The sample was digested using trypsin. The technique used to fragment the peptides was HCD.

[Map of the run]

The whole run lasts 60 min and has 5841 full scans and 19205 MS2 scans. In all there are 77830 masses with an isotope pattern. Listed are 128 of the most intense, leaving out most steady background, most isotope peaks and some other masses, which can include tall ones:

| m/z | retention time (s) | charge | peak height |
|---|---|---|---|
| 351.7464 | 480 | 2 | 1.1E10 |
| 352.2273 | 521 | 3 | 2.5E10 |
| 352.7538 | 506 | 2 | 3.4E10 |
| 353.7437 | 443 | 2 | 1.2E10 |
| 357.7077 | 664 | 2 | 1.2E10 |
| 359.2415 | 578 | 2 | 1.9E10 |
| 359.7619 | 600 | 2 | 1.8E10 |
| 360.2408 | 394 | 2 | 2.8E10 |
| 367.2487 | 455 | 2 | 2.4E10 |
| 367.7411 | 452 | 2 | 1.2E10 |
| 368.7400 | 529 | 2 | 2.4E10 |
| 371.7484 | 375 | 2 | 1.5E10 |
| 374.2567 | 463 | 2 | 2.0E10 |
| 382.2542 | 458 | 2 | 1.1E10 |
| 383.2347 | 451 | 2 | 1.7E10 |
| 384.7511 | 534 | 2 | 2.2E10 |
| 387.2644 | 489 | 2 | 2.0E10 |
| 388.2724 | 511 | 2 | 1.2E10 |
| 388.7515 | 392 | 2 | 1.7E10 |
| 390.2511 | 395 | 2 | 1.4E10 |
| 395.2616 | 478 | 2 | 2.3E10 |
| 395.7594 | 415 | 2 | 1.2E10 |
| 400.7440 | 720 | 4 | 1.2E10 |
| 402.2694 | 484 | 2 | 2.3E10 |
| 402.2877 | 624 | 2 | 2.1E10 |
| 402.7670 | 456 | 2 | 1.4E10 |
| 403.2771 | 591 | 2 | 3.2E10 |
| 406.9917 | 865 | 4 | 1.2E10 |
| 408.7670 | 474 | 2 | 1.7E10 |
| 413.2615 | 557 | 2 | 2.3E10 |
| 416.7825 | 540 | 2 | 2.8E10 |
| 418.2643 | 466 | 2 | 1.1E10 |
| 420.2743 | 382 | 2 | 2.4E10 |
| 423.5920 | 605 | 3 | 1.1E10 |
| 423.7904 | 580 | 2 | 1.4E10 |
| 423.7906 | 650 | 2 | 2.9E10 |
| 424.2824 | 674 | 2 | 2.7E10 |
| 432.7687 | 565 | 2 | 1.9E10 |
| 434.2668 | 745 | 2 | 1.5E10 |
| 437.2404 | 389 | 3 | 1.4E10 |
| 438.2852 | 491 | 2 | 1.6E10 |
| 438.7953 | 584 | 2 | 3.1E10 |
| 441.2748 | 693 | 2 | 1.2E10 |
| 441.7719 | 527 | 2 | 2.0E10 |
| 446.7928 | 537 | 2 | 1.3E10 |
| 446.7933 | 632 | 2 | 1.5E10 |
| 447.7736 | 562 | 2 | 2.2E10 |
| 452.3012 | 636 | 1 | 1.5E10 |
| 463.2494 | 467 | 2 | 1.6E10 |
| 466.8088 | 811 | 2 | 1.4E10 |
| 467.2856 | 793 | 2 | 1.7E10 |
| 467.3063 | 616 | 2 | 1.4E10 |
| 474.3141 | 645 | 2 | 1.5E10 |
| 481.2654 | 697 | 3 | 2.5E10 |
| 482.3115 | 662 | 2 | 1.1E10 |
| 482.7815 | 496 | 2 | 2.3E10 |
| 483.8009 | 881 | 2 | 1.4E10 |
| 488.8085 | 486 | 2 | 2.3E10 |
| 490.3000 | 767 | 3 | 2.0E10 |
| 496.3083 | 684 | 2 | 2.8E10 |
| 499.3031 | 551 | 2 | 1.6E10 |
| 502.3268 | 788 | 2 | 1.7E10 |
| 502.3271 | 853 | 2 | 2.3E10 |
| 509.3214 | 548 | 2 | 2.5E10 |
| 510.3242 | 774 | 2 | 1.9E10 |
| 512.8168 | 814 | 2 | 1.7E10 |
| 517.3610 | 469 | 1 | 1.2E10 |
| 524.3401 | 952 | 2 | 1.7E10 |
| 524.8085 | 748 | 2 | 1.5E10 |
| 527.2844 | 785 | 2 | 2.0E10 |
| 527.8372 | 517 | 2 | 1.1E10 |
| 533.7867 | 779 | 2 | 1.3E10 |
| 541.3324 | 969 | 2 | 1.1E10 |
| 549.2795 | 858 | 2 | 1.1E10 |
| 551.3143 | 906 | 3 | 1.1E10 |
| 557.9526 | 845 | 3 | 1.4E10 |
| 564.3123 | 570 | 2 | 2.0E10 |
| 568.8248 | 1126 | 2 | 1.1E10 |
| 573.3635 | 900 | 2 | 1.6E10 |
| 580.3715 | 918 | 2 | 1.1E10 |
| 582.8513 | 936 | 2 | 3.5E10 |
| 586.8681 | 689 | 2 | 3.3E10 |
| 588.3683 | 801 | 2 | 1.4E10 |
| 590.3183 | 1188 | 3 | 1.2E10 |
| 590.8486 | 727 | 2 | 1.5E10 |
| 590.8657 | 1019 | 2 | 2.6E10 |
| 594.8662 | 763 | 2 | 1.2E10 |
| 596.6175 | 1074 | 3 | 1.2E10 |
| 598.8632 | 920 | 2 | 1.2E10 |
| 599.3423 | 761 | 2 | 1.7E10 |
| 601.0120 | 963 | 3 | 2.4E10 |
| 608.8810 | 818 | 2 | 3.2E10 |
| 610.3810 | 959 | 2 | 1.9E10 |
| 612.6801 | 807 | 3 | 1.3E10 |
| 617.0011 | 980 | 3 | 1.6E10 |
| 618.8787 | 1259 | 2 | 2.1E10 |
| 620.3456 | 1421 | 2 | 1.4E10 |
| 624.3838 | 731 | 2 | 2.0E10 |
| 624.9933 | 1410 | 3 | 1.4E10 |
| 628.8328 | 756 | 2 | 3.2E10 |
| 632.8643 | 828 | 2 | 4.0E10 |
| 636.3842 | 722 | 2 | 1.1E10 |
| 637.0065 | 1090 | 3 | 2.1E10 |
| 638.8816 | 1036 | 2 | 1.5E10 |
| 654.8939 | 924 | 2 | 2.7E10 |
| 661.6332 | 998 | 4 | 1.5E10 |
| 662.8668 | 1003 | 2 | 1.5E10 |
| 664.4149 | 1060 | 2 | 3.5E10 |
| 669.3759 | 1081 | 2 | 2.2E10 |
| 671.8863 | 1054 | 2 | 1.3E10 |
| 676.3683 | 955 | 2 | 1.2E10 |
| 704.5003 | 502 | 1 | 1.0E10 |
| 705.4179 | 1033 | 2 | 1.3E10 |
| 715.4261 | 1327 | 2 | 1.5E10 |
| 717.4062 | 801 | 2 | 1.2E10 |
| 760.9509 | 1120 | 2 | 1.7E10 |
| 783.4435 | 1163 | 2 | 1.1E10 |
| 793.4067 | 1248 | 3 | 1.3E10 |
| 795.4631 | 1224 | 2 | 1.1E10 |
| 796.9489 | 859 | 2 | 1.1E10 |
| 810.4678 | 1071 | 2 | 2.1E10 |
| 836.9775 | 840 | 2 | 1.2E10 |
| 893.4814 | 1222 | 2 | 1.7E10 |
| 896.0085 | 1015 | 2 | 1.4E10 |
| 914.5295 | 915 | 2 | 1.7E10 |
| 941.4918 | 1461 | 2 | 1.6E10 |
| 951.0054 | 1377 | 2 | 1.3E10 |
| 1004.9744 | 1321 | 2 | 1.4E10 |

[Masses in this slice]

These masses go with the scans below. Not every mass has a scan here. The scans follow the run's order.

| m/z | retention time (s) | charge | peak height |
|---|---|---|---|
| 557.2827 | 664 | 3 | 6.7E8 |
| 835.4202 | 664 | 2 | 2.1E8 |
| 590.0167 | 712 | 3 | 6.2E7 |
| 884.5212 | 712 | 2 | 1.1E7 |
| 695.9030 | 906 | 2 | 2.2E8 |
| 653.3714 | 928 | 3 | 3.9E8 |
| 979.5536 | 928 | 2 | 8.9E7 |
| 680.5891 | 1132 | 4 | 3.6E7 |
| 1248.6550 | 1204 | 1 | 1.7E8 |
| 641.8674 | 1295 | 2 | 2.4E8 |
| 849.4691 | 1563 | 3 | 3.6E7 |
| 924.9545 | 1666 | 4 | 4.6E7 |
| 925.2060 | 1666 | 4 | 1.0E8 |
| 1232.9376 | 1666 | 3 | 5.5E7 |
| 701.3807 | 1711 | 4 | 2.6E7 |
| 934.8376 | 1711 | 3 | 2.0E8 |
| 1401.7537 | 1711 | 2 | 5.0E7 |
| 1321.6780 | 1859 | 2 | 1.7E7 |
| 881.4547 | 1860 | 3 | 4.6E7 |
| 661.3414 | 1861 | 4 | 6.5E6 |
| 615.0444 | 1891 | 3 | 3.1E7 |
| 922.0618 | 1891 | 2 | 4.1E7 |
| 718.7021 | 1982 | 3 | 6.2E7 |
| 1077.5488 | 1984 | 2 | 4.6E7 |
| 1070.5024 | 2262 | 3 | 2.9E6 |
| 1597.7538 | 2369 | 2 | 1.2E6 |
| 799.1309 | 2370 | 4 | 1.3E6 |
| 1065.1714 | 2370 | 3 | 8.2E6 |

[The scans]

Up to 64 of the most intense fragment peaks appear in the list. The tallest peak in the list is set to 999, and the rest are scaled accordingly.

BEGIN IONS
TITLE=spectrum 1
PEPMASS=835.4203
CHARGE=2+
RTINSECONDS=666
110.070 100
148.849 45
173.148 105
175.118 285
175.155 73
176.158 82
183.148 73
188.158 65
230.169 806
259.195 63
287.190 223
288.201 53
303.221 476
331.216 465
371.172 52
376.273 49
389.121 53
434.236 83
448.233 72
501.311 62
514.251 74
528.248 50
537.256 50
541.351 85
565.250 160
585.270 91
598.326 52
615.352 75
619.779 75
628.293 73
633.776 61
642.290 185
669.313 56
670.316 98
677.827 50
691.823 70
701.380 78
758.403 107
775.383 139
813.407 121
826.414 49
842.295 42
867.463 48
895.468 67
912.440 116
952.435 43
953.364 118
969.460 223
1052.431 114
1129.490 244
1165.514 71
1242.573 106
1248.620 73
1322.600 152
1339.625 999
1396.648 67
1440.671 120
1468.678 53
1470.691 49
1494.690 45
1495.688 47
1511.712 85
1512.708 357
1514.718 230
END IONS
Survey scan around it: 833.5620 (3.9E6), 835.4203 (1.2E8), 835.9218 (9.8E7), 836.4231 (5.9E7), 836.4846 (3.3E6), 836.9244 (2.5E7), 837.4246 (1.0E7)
Fragment assignments:
1339.625: y11
230.169: cleaved tag
303.221: a1
331.216: b1
175.118: y1
1129.490: y9
969.460: y8
642.290: b9(2+)
565.250: y9(2+)
1322.600: y11-NH3
775.383: y6
912.440: y7
758.403: b5
1242.573: y10
110.070: imm. H
670.316: y11(2+)
585.270: b8(2+)
541.351: b3
701.380: b4
615.352: y5
448.233: b6(2+)
691.823: b10(2+)
501.311: y4
633.776: b9-NH3(2+)
288.201: y2
389.121: internal C[+57.0215]NN
598.326: y5-NH3
371.172: internal PLC[+57.0215]
528.248: b7(2+)
826.414: parent-H2O(2+)
952.435: y8-NH3
Interpretation: [+229.1629]-TPLC[+57.0215]GHC[+57.0215]NNVIR
Assignment confidence: 0.99

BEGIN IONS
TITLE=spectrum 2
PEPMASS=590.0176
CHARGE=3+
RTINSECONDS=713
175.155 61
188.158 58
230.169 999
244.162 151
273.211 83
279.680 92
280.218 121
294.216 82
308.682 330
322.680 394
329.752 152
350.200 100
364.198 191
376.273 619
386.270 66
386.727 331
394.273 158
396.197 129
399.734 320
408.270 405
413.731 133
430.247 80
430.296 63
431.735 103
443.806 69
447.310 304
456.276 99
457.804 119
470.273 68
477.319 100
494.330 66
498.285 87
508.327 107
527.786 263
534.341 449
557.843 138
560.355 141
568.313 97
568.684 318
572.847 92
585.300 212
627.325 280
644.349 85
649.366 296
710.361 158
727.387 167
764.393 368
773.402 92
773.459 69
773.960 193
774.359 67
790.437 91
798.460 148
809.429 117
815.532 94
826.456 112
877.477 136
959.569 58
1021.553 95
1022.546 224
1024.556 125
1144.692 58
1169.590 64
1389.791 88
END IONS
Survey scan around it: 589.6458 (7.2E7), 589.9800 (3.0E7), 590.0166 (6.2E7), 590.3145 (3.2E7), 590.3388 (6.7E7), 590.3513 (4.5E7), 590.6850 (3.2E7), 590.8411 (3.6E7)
Fragment assignments:
230.169: cleaved tag
376.273: y1
408.270: b3(2+)
568.684: parent-CH4SO(3+)
560.355: y3-CH4SO
457.804: b4(2+)
508.327: b5(2+)
477.319: y2
815.532: b3
572.847: b6(2+)
294.216: b1(2+)
1144.692: b6
Interpretation: [+229.1629]-K[+229.1629]VEVTEM[+15.9949]TK[+229.1629]
Assignment confidence: 0.99

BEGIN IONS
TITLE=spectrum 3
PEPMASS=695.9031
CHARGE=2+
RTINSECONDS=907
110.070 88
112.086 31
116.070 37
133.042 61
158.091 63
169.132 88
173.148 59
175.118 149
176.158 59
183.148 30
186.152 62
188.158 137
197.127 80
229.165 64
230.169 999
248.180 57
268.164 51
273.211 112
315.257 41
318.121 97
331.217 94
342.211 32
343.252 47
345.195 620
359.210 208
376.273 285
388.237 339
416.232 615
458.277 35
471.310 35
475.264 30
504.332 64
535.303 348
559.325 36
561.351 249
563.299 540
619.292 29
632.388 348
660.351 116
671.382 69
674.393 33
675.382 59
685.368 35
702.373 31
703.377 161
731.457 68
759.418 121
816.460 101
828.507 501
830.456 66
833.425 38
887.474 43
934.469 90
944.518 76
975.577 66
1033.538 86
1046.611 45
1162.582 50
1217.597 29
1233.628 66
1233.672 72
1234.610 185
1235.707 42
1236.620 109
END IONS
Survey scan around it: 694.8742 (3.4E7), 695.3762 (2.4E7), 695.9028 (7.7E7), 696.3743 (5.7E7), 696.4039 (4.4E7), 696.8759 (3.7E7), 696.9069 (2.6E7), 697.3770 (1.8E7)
Fragment assignments:
230.169: cleaved tag
345.195: b1
416.232: b2
563.299: b3
828.507: y6
535.303: a3
632.388: y4
388.237: a2
376.273: y1
561.351: y3
759.418: b5
660.351: b4
169.132: internal PV-CO
197.127: internal PV
731.457: y5
830.456: b6
975.577: y7
504.332: y2
268.164: internal PVA
1046.611: y8
887.474: b7
Interpretation: [+229.1629]-DAFPVAGQK[+229.1629]
Assignment confidence: 0.99
Likely co-fragmented peptide: [+229.1629]-EVTGSIQLC[+57.0215]R, 2+, precursor 696.37. Ions: y1 175.118, b2 458.277, b3 559.325, b5 703.377, b6 816.460, y7 833.425, y8 934.469, b7 944.518, y9 1033.538

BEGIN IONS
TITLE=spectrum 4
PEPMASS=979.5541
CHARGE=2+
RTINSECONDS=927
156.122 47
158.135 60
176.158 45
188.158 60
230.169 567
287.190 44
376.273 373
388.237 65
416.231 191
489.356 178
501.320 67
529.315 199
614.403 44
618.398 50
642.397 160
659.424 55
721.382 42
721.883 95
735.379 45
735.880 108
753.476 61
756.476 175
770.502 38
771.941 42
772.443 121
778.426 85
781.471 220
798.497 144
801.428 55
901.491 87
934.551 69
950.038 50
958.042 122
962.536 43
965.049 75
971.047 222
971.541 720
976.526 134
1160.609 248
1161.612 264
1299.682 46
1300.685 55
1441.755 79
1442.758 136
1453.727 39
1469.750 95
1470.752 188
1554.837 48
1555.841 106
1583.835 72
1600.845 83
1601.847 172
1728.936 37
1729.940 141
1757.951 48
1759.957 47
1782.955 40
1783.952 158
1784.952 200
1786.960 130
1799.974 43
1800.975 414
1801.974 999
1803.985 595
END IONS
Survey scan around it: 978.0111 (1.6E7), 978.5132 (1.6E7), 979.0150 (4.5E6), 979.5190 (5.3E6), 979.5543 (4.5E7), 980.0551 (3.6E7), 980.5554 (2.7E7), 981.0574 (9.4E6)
Fragment assignments:
230.169: cleaved tag
376.273: y1
1161.612: y8+i
1160.609: y8
971.047: parent-NH3(2+)
781.471: b5-NH3
529.315: b3
416.231: b2
489.356: y2
642.397: b4
798.497: b5
1442.758: a11+i
976.526: y6
1469.750: b11
778.426: y4
1441.755: a11
501.320: a3
388.237: a2
1300.685: y9-NH3+i
618.398: y3
1299.682: y9-NH3
735.379: b11(2+)
287.190: b1
614.403: a4
771.941: y11(2+)
770.502: a5
Interpretation: [+229.1629]-GELLRPSPTC[+57.0215]EIK[+229.1629]
Assignment confidence: 0.99

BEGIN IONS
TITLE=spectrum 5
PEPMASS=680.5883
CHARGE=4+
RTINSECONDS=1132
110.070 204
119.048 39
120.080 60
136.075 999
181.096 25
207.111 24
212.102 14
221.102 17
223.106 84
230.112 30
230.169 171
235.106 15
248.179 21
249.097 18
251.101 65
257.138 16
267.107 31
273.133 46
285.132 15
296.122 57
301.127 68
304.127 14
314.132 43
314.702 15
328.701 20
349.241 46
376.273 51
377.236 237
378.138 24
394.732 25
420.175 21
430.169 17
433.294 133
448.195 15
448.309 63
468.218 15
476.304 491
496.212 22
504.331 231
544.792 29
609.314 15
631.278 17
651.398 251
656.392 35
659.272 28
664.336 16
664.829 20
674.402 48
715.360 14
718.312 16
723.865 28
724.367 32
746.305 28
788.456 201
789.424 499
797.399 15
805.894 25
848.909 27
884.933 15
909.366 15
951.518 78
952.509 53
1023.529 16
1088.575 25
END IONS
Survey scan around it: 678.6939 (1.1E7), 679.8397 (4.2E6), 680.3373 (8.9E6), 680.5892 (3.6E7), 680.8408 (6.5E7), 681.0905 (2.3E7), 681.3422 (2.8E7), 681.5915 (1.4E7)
Fragment assignments:
136.075: imm. Y
789.424: b5
476.304: b2
651.398: y4
377.236: b1
504.331: y3
110.070: imm. H
788.456: y5
230.169: cleaved tag
433.294: y2
223.106: internal SY-CO
951.518: y6
301.127: internal HY
251.101: internal SY
448.309: a2
120.080: imm. F
296.122: internal PTD-H2O
376.273: y1
674.402: b4
349.241: a1
273.133: internal HY-CO
314.132: internal PTD
656.392: b4-H2O
724.367: y10(2+)+i
267.107: internal EH
230.112: internal TQ
544.792: y7(2+)
723.865: y10(2+)
848.909: y12(2+)
394.732: y5(2+)
1088.575: y7
207.111: internal YA-CO
496.212: internal TQEH
664.829: y9-NH3(2+)
249.097: internal EH-H2O
430.169: internal EHY
257.138: internal HF-CO
664.336: y9-H2O(2+)
1023.529: b7
609.314: y8(2+)
285.132: internal HF
235.106: internal YA
448.195: internal YHF
212.102: internal TQ-H2O
Interpretation: [+229.1629]-FVPTDYASYTQEHYHFAGK[+229.1629]
Assignment confidence: 0.99

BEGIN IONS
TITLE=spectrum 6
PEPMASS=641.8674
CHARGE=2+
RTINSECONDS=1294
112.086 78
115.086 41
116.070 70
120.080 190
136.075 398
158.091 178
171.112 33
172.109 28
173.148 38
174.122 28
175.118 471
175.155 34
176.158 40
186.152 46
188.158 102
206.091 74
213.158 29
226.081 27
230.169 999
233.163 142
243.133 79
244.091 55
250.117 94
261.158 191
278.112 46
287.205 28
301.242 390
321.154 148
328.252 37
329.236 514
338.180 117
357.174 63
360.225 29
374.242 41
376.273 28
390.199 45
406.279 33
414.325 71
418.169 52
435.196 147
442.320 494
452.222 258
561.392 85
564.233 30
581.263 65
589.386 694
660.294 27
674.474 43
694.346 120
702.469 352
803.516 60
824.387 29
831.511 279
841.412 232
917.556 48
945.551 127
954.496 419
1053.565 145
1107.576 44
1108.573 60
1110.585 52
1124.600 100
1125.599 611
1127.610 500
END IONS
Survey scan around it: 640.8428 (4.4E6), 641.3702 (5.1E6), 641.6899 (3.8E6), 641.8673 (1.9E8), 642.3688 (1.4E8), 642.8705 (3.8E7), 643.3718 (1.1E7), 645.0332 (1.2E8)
Fragment assignments:
230.169: cleaved tag
589.386: b3
329.236: b1
442.320: b2
175.118: y1
954.496: y7
136.075: imm. Y
301.242: a1
702.469: b4
831.511: b5
452.222: y3
841.412: y6
261.158: internal IF
120.080: imm. F
158.091: y1-NH3
321.154: y2-NH3
435.196: y3-NH3
233.163: internal IF-CO
945.551: b6
694.346: y5
338.180: y2
250.117: internal NY-CO
561.392: a3
243.133: internal LE
112.086: imm. R-NH3
414.325: a2
581.263: y4
357.174: internal LEN
803.516: a5
244.091: internal EN
917.556: a6
278.112: internal NY
390.199: internal FLE
674.474: a4
374.242: internal IFL
564.233: y4-NH3
824.387: y6-NH3
226.081: internal EN-H2O
Interpretation: [+229.1629]-VIFLENYR
Assignment confidence: 0.99

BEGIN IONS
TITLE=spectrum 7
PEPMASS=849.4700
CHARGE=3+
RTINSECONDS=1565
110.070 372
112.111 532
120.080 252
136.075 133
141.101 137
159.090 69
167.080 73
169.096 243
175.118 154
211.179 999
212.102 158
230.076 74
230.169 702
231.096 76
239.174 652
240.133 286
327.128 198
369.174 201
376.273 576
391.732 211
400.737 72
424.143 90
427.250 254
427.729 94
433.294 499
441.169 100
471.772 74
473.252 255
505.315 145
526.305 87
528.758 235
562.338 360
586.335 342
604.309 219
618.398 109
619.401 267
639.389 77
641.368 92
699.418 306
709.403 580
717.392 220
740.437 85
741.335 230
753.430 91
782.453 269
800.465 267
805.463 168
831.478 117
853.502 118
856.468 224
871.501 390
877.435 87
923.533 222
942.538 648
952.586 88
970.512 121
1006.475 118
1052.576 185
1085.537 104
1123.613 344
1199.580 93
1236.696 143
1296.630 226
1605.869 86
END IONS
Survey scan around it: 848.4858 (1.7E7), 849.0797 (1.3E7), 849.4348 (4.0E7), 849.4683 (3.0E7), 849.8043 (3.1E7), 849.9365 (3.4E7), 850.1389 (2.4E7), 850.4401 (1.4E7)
Fragment assignments:
230.169: cleaved tag
942.538: b7
871.501: b6
110.070: imm. H
1123.613: y10
586.335: b3
699.418: b4
240.133: internal AAP
782.453: b5-H2O
800.465: b5
473.252: b2
923.533: y8
369.174: internal PAAE
1052.576: y9
175.118: y1
1236.696: y11
753.430: y6
526.305: y4
1605.869: b14-H2O
639.389: y5
Interpretation: [+229.1629]-QDLLTAAPAAEIAEGLNLHTIR
Assignment confidence: 0.99

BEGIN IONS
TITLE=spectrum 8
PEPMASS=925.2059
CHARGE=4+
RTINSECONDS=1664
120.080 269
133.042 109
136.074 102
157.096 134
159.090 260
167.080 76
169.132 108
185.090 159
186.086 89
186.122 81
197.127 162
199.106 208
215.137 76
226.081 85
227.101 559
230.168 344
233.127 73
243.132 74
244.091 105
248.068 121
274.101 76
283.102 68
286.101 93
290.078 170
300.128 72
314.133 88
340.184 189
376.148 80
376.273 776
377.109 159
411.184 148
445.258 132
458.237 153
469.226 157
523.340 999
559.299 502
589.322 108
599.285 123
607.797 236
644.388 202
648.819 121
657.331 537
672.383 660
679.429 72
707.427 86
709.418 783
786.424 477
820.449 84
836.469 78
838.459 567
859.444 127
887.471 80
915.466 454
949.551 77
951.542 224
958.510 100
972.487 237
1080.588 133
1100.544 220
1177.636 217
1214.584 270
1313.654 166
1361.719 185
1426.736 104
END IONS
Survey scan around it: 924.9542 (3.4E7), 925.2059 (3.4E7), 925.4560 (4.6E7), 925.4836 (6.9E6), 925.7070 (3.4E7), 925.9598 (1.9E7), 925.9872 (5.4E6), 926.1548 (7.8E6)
Fragment assignments:
523.340: y2
709.418: y3
376.273: y1
672.383: b4
838.459: y4
227.101: internal EP
559.299: b3
786.424: b5
915.466: b6
230.168: cleaved tag
1214.584: b9
120.080: imm. F
159.090: imm. W
972.487: b7
951.542: y5
1100.544: b8
1177.636: y7
199.106: internal EP-CO
644.388: a4
340.184: internal PEI
1361.719: y9
290.078: internal C[+57.0215]E
1313.654: b10
377.109: internal SC[+57.0215]E
185.090: internal PS
469.226: internal PEIE
411.184: internal EPSP
157.096: internal PS-CO
1080.588: y6
445.258: b2
248.068: internal SC[+57.0215]
133.042: imm. C(cam)
589.322: y7(2+)
244.091: internal NE
1426.736: b11
186.086: internal GQ
314.133: internal EPS
226.081: internal NE-H2O
820.449: y4-H2O
887.471: a6
167.080: internal PS-H2O
274.101: internal SGE
215.137: internal EI-CO
243.132: internal EI
300.128: internal GQN
Interpretation: [+229.1629]-SQNINEGQNVLFSC[+57.0215]EISGEPSPEIEWFK[+229.1629] with an M+1 precursor
Assignment confidence: 0.99

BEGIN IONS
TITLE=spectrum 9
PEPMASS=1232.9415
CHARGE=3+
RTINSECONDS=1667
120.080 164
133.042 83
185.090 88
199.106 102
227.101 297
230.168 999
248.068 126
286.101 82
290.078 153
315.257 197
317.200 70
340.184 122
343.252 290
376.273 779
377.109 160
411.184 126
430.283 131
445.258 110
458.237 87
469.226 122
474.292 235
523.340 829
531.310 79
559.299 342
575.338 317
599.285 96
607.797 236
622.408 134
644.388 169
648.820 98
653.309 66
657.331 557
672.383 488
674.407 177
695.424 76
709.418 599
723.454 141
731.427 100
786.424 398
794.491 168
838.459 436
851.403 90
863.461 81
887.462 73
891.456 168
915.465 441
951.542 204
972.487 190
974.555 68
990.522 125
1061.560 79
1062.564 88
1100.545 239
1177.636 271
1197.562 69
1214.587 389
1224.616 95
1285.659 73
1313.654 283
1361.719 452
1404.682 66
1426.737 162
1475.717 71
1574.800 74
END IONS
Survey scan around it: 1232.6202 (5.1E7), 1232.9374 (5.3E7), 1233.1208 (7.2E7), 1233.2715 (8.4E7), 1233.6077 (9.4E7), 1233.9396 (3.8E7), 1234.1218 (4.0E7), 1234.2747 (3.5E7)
Fragment assignments:
230.168: cleaved tag
523.340: y2
376.273: y1
709.418: y3
672.383: b4
1361.719: y9
915.465: b6
838.459: y4
786.424: b5
1214.587: b9
559.299: b3
227.101: internal EP
1313.654: b10
1177.636: y7
1100.545: b8
951.542: y5
972.487: b7
644.388: a4
120.080: imm. F
1426.737: b11
377.109: internal SC[+57.0215]E
290.078: internal C[+57.0215]E
411.184: internal EPSP
248.068: internal SC[+57.0215]
469.226: internal PEIE
340.184: internal PEI
445.258: b2
199.106: internal EP-CO
1062.564: y6-H2O
185.090: internal PS
133.042: imm. C(cam)
531.310: a3
1285.659: a10
317.200: b1
1197.562: b9-NH3
653.309: internal PSPEIE
Interpretation: [+229.1629]-SQNINEGQNVLFSC[+57.0215]EISGEPSPEIEWFK[+229.1629]
Assignment confidence: 0.99

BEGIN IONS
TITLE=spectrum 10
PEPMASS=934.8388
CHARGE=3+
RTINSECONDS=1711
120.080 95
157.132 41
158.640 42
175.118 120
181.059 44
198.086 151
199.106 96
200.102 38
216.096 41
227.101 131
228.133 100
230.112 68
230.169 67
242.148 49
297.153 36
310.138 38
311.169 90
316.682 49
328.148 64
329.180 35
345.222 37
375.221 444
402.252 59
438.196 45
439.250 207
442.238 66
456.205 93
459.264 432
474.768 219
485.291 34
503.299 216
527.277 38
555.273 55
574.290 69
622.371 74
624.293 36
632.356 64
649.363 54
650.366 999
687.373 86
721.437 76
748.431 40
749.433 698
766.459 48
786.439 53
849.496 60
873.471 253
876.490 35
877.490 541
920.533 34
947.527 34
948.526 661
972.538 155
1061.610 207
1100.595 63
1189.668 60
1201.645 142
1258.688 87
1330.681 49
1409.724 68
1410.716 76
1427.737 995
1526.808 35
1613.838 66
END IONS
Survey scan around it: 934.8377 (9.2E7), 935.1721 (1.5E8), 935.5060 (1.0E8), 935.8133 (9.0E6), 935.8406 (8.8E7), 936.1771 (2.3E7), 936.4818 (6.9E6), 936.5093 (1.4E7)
Fragment assignments:
650.366: b4
1427.737: y13
749.433: b5
948.526: b7
877.490: b6
459.264: y4
873.471: y8
503.299: b3
1061.610: b8
972.538: y9
198.086: internal QS-H2O
1201.645: y11
227.101: internal PE
175.118: y1
228.133: internal VQ
199.106: internal PE-CO
120.080: imm. F
456.205: internal PETQ
311.169: internal LQS-H2O
1258.688: b10-H2O
687.373: y6
721.437: a5
1410.716: y13-NH3
622.371: a4
574.290: y5
230.112: internal TQ
1409.724: y13-H2O
230.169: cleaved tag
442.238: y4-NH3
1613.838: y15
328.148: internal PET
632.356: b4-H2O
1100.595: y10
1189.668: b9
849.496: a6
402.252: b2
555.273: internal PETQV
786.439: y7
1330.681: y12
242.148: internal LQ
216.096: internal QS
310.138: internal PET-H2O
200.102: internal QA
345.222: y3
1526.808: y14
329.180: internal LQS
485.291: b3-H2O
920.533: a7
Interpretation: [+229.1629]-TATFVQALQSVPETQVSVLDNGLR
Assignment confidence: 0.99

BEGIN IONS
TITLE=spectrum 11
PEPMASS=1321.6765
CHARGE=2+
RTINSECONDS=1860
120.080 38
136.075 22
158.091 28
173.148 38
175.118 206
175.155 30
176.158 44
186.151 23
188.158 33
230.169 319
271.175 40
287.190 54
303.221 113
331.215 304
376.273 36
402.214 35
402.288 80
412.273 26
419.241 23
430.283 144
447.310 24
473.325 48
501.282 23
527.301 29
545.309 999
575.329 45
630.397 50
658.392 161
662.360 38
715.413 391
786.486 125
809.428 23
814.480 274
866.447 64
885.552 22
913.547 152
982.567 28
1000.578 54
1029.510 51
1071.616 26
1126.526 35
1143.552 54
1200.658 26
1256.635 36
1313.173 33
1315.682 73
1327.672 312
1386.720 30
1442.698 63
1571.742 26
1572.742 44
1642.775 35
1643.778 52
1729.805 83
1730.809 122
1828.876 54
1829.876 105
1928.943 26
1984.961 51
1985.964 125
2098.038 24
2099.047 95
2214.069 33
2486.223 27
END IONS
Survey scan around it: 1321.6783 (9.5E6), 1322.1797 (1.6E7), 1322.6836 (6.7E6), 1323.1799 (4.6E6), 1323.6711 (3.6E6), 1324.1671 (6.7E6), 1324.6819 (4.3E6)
Fragment assignments:
545.309: b3
715.413: b5
230.169: cleaved tag
1327.672: y12
331.215: b1
814.480: b6
175.118: y1
658.392: b4
913.547: b7
430.283: b2
786.486: a6
1730.809: y16+i
303.221: a1
1829.876: y17+i
1729.805: y16
402.288: a2
1315.682: b11
866.447: y8
1442.698: y13
1828.876: y17
1143.552: y10
1000.578: b8
1643.778: y15+i
1029.510: y9
1984.961: y19
630.397: a4
575.329: y5
1572.742: y14+i
271.175: y2-NH3
662.360: y6
120.080: imm. F
1256.635: y11
402.214: y3-NH3
1126.526: y10-NH3
1642.775: y15
1313.173: parent-NH3(2+)
1386.720: b12
527.301: b3-H2O
158.091: y1-NH3
982.567: b8-H2O
1571.742: y14
412.273: b2-H2O
1200.658: b10
1071.616: b9
2098.038: y20
419.241: y3
501.282: y4-NH3
809.428: y7
136.075: imm. Y
885.552: a7
Interpretation: [+229.1629]-TVDIGVVSAEDALNYGFSGVMLR
Assignment confidence: 0.99

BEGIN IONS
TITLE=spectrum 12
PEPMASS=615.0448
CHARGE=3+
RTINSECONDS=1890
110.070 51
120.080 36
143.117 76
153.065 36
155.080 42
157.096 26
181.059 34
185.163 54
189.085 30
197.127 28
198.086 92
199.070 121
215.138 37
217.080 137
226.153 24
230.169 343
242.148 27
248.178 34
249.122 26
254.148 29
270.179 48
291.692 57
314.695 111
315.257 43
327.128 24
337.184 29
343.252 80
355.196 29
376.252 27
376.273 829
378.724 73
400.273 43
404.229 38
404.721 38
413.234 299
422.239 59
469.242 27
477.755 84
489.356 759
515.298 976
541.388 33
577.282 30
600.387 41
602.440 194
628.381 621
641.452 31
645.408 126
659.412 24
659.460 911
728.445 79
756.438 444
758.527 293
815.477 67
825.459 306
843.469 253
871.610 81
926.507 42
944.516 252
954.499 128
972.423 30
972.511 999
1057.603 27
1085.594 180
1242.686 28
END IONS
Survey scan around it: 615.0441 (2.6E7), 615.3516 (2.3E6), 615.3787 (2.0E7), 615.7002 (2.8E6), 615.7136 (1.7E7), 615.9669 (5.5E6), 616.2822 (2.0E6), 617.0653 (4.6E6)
Fragment assignments:
972.511: b7
515.298: b3
659.460: y4
376.273: y1
489.356: y2
628.381: b4
756.438: b5
230.169: cleaved tag
825.459: b6-H2O
758.527: y5
843.469: b6
944.516: a7
602.440: y3
1085.594: b8
217.080: internal SE
954.499: b7-H2O
199.070: internal SE-H2O
871.610: y6
343.252: b1
728.445: a5
815.477: a6
270.179: internal IVG
400.273: b2
315.257: a1
600.387: a4
641.452: y4-H2O
189.085: internal SE-CO
1057.603: a8
242.148: internal LQ
157.096: internal VG
Interpretation: [+229.1629]-IGDLQSEIVGLLK[+229.1629]
Assignment confidence: 0.99

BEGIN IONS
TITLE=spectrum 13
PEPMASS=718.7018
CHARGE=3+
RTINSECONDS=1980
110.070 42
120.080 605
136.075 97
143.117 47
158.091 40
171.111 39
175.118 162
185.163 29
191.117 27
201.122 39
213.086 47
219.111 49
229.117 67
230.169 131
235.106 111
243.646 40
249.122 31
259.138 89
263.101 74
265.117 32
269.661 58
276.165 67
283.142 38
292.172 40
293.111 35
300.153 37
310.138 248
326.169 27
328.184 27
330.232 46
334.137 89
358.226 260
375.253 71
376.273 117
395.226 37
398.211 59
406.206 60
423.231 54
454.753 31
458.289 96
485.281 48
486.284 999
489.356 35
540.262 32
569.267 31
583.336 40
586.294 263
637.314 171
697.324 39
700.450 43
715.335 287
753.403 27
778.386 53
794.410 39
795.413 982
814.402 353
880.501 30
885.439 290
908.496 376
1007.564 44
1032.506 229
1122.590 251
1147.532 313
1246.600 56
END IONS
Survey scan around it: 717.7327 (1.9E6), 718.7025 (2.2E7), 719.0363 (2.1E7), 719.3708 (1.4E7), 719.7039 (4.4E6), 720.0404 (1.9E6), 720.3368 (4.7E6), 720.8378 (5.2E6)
Fragment assignments:
486.284: b2
795.413: b5
120.080: imm. F
908.496: b6
814.402: y6
1147.532: y9
885.439: y7
715.335: y5
586.294: y4
358.226: b1
1122.590: b8
310.138: internal PPD
1032.506: y8
637.314: internal PPDLVD
175.118: y1
230.169: cleaved tag
235.106: internal DF-CO
136.075: imm. Y
458.289: a2
259.138: y2-NH3
334.137: internal DFA
263.101: internal DF
276.165: y2
229.117: internal DL
406.206: y3-NH3
1246.600: y10
423.231: y3
778.386: b5-NH3
219.111: internal FA
213.086: internal PD
143.117: internal AV-CO
330.232: a1
1007.564: b7
583.336: b3
158.091: y1-NH3
697.324: y5-H2O
171.111: internal AV
201.122: internal DL-CO
300.153: internal AVE
293.111: internal EY
265.117: internal EY-CO
540.262: internal PDLVD
569.267: y4-NH3
249.122: internal FT
880.501: a6
326.169: internal PDL
191.117: internal FA-CO
328.184: internal DLV
Interpretation: [+229.1629]-QQPPDLVDFAVEYFTR
Assignment confidence: 0.99

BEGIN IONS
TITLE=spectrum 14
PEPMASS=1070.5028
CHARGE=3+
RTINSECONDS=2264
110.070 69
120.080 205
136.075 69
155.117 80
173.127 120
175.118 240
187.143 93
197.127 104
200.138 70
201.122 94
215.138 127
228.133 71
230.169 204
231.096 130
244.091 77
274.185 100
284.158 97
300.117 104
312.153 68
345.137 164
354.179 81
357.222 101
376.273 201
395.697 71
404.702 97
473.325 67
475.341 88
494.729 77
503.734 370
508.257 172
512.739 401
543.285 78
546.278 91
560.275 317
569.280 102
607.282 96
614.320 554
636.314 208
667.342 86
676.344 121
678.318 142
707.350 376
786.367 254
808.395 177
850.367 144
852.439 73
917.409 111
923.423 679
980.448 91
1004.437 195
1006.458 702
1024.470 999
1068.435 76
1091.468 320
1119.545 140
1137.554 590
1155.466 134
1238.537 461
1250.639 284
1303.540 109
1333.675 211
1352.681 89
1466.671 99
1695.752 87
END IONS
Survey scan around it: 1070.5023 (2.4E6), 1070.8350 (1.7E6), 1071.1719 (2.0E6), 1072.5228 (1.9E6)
Fragment assignments:
1024.470: b7
1006.458: b7-H2O
923.423: b6
1137.554: b8
614.320: y6-CH4SO
1238.537: y12-CH4SO
707.350: b4
1091.468: y11-CH4SO
1250.639: b9
786.367: y8-CH4SO
175.118: y1
1333.675: b10-H2O
636.314: b3
120.080: imm. F
230.169: cleaved tag
1004.437: y10-CH4SO
808.395: b5
508.257: b2
345.137: internal TEN
850.367: y8
678.318: y6
1119.545: b8-H2O
1155.466: y11
231.096: internal TE
215.138: internal TI
173.127: internal TV-CO
917.409: y9-CH4SO
197.127: internal TI-H2O
357.222: y3-CH4SO
274.185: y2
607.282: y5
201.122: internal TV
187.143: internal TI-CO
1695.752: y16-CH4SO
543.285: y5-CH4SO
244.091: internal DQ
1068.435: y10
228.133: internal NI
200.138: internal NI-CO
136.075: imm. Y
Interpretation: [+229.1629]-YDQATDTILTVTENIFSSMGDAGEM[+15.9949]VR
Assignment confidence: 0.99

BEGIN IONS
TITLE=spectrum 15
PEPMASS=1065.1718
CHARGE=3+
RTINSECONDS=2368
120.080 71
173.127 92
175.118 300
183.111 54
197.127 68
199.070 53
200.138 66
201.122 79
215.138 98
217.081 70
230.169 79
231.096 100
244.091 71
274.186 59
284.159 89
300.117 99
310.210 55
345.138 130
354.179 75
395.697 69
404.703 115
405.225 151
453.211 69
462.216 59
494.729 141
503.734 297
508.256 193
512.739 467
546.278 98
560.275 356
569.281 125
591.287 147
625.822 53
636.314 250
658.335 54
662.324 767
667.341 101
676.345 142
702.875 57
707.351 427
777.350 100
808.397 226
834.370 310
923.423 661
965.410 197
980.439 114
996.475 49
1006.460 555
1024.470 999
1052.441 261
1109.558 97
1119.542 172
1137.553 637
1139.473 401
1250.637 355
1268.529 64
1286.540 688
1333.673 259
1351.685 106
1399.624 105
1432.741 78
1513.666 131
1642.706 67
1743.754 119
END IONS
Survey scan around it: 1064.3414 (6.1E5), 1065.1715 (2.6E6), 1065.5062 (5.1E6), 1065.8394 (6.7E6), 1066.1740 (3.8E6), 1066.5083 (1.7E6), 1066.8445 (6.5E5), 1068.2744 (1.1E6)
Against scan 14, this peptide measures about 15.99 Da lighter. The peaks in common include that scan's b4, b5, b6, b7, b8, b9, y1 and y2. Moved by the same mass: that scan's y5 to 591.287, y6 to 662.324, y8 to 834.370, y10 to 1052.441, y11 to 1139.473.
Fragment assignments:
1024.470: b7
662.324: y6
1286.540: y12
923.423: b6
1137.553: b8
1006.460: b7-H2O
707.351: b4
1139.473: y11
1250.637: b9
834.370: y8
175.118: y1
1052.441: y10
1333.673: b10-H2O
636.314: b3
808.397: b5
965.410: y9
508.256: b2
1119.542: b8-H2O
405.225: y3
591.287: y5
1513.666: y14
345.138: internal TEN
1743.754: y16
1351.685: b10
1399.624: y13
231.096: internal TE
777.350: y7
215.138: internal TI
1109.558: a8
173.127: internal TV-CO
230.169: cleaved tag
201.122: internal TV
1432.741: b11-H2O
120.080: imm. F
244.091: internal DQ
217.081: internal TD
197.127: internal TI-H2O
1642.706: y15
1268.529: y12-H2O
274.186: y2
183.111: internal TV-H2O
199.070: internal TD-H2O
996.475: a7
Interpretation: [+229.1629]-YDQATDTILTVTENIFSSMGDAGEMVR
Assignment confidence: 0.99

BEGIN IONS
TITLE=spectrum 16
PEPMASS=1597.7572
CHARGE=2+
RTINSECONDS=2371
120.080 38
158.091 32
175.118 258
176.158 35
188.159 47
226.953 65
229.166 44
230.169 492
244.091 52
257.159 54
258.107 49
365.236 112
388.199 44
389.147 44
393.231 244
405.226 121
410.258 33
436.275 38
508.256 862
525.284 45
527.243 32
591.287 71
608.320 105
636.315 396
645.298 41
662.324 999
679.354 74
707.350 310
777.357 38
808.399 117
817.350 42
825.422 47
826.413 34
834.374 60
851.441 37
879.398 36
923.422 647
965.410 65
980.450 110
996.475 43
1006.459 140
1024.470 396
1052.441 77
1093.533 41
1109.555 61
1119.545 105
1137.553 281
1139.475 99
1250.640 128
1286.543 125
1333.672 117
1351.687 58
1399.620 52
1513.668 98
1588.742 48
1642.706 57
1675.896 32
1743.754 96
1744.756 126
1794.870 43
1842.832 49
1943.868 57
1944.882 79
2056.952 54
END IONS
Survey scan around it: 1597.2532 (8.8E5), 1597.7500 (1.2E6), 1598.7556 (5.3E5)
Fragment assignments:
662.324: y6
508.256: b2
923.422: b6
230.169: cleaved tag
636.315: b3
1024.470: b7
707.350: b4
1137.553: b8
175.118: y1
393.231: b1
1006.459: b7-H2O
1250.640: b9
1744.756: y16+i
1286.543: y12
405.226: y3
808.399: b5
1333.672: b10-H2O
365.236: a1
1119.545: b8-H2O
608.320: a3
1139.475: y11
1513.668: y14
1743.754: y16
1944.882: y18+i
1052.441: y10
679.354: a4
591.287: y5
965.410: y9
1109.555: a8
834.374: y8
1351.687: b10
1642.706: y15
1943.868: y18
2056.952: y19
257.159: y2-NH3
1399.620: y13
244.091: internal DQ
258.107: internal AGE
1842.832: y17
1588.742: parent-NH3(2+)
388.199: y3-NH3
389.147: internal AGEM
996.475: a7
1794.870: b14
817.350: y8-NH3
645.298: y6-NH3
777.357: y7
120.080: imm. F
158.091: y1-NH3
Interpretation: [+229.1629]-YDQATDTILTVTENIFSSMGDAGEMVR with an M+1 precursor
Assignment confidence: 0.99

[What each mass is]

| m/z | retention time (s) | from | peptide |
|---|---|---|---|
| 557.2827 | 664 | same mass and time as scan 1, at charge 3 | [+229.1629]-TPLC[+57.0215]GHC[+57.0215]NNVIR |
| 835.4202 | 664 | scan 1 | [+229.1629]-TPLC[+57.0215]GHC[+57.0215]NNVIR |
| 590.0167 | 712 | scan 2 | [+229.1629]-K[+229.1629]VEVTEM[+15.9949]TK[+229.1629] |
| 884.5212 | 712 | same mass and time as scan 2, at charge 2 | [+229.1629]-K[+229.1629]VEVTEM[+15.9949]TK[+229.1629] |
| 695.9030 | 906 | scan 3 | [+229.1629]-DAFPVAGQK[+229.1629] |
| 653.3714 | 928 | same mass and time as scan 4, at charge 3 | [+229.1629]-GELLRPSPTC[+57.0215]EIK[+229.1629] |
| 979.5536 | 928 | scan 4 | [+229.1629]-GELLRPSPTC[+57.0215]EIK[+229.1629] |
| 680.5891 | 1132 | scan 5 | [+229.1629]-FVPTDYASYTQEHYHFAGK[+229.1629] |
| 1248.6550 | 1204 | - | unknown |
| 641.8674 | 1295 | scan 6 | [+229.1629]-VIFLENYR |
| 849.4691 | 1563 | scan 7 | [+229.1629]-QDLLTAAPAAEIAEGLNLHTIR |
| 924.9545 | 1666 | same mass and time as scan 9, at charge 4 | [+229.1629]-SQNINEGQNVLFSC[+57.0215]EISGEPSPEIEWFK[+229.1629] |
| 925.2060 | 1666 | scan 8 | [+229.1629]-SQNINEGQNVLFSC[+57.0215]EISGEPSPEIEWFK[+229.1629] with an M+1 precursor |
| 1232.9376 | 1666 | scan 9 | [+229.1629]-SQNINEGQNVLFSC[+57.0215]EISGEPSPEIEWFK[+229.1629] |
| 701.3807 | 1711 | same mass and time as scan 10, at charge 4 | [+229.1629]-TATFVQALQSVPETQVSVLDNGLR |
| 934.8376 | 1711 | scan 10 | [+229.1629]-TATFVQALQSVPETQVSVLDNGLR |
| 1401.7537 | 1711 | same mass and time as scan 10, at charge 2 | [+229.1629]-TATFVQALQSVPETQVSVLDNGLR |
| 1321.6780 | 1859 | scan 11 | [+229.1629]-TVDIGVVSAEDALNYGFSGVMLR |
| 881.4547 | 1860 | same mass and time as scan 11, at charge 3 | [+229.1629]-TVDIGVVSAEDALNYGFSGVMLR |
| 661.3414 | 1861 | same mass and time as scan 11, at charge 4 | [+229.1629]-TVDIGVVSAEDALNYGFSGVMLR |
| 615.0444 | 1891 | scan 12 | [+229.1629]-IGDLQSEIVGLLK[+229.1629] |
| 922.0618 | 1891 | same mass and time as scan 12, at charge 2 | [+229.1629]-IGDLQSEIVGLLK[+229.1629] |
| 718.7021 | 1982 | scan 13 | [+229.1629]-QQPPDLVDFAVEYFTR |
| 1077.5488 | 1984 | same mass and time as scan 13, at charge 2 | [+229.1629]-QQPPDLVDFAVEYFTR |
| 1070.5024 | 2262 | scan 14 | [+229.1629]-YDQATDTILTVTENIFSSMGDAGEM[+15.9949]VR |
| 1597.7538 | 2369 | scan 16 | [+229.1629]-YDQATDTILTVTENIFSSMGDAGEMVR with an M+1 precursor |
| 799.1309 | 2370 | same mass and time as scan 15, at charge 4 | [+229.1629]-YDQATDTILTVTENIFSSMGDAGEMVR |
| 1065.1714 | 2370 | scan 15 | [+229.1629]-YDQATDTILTVTENIFSSMGDAGEMVR |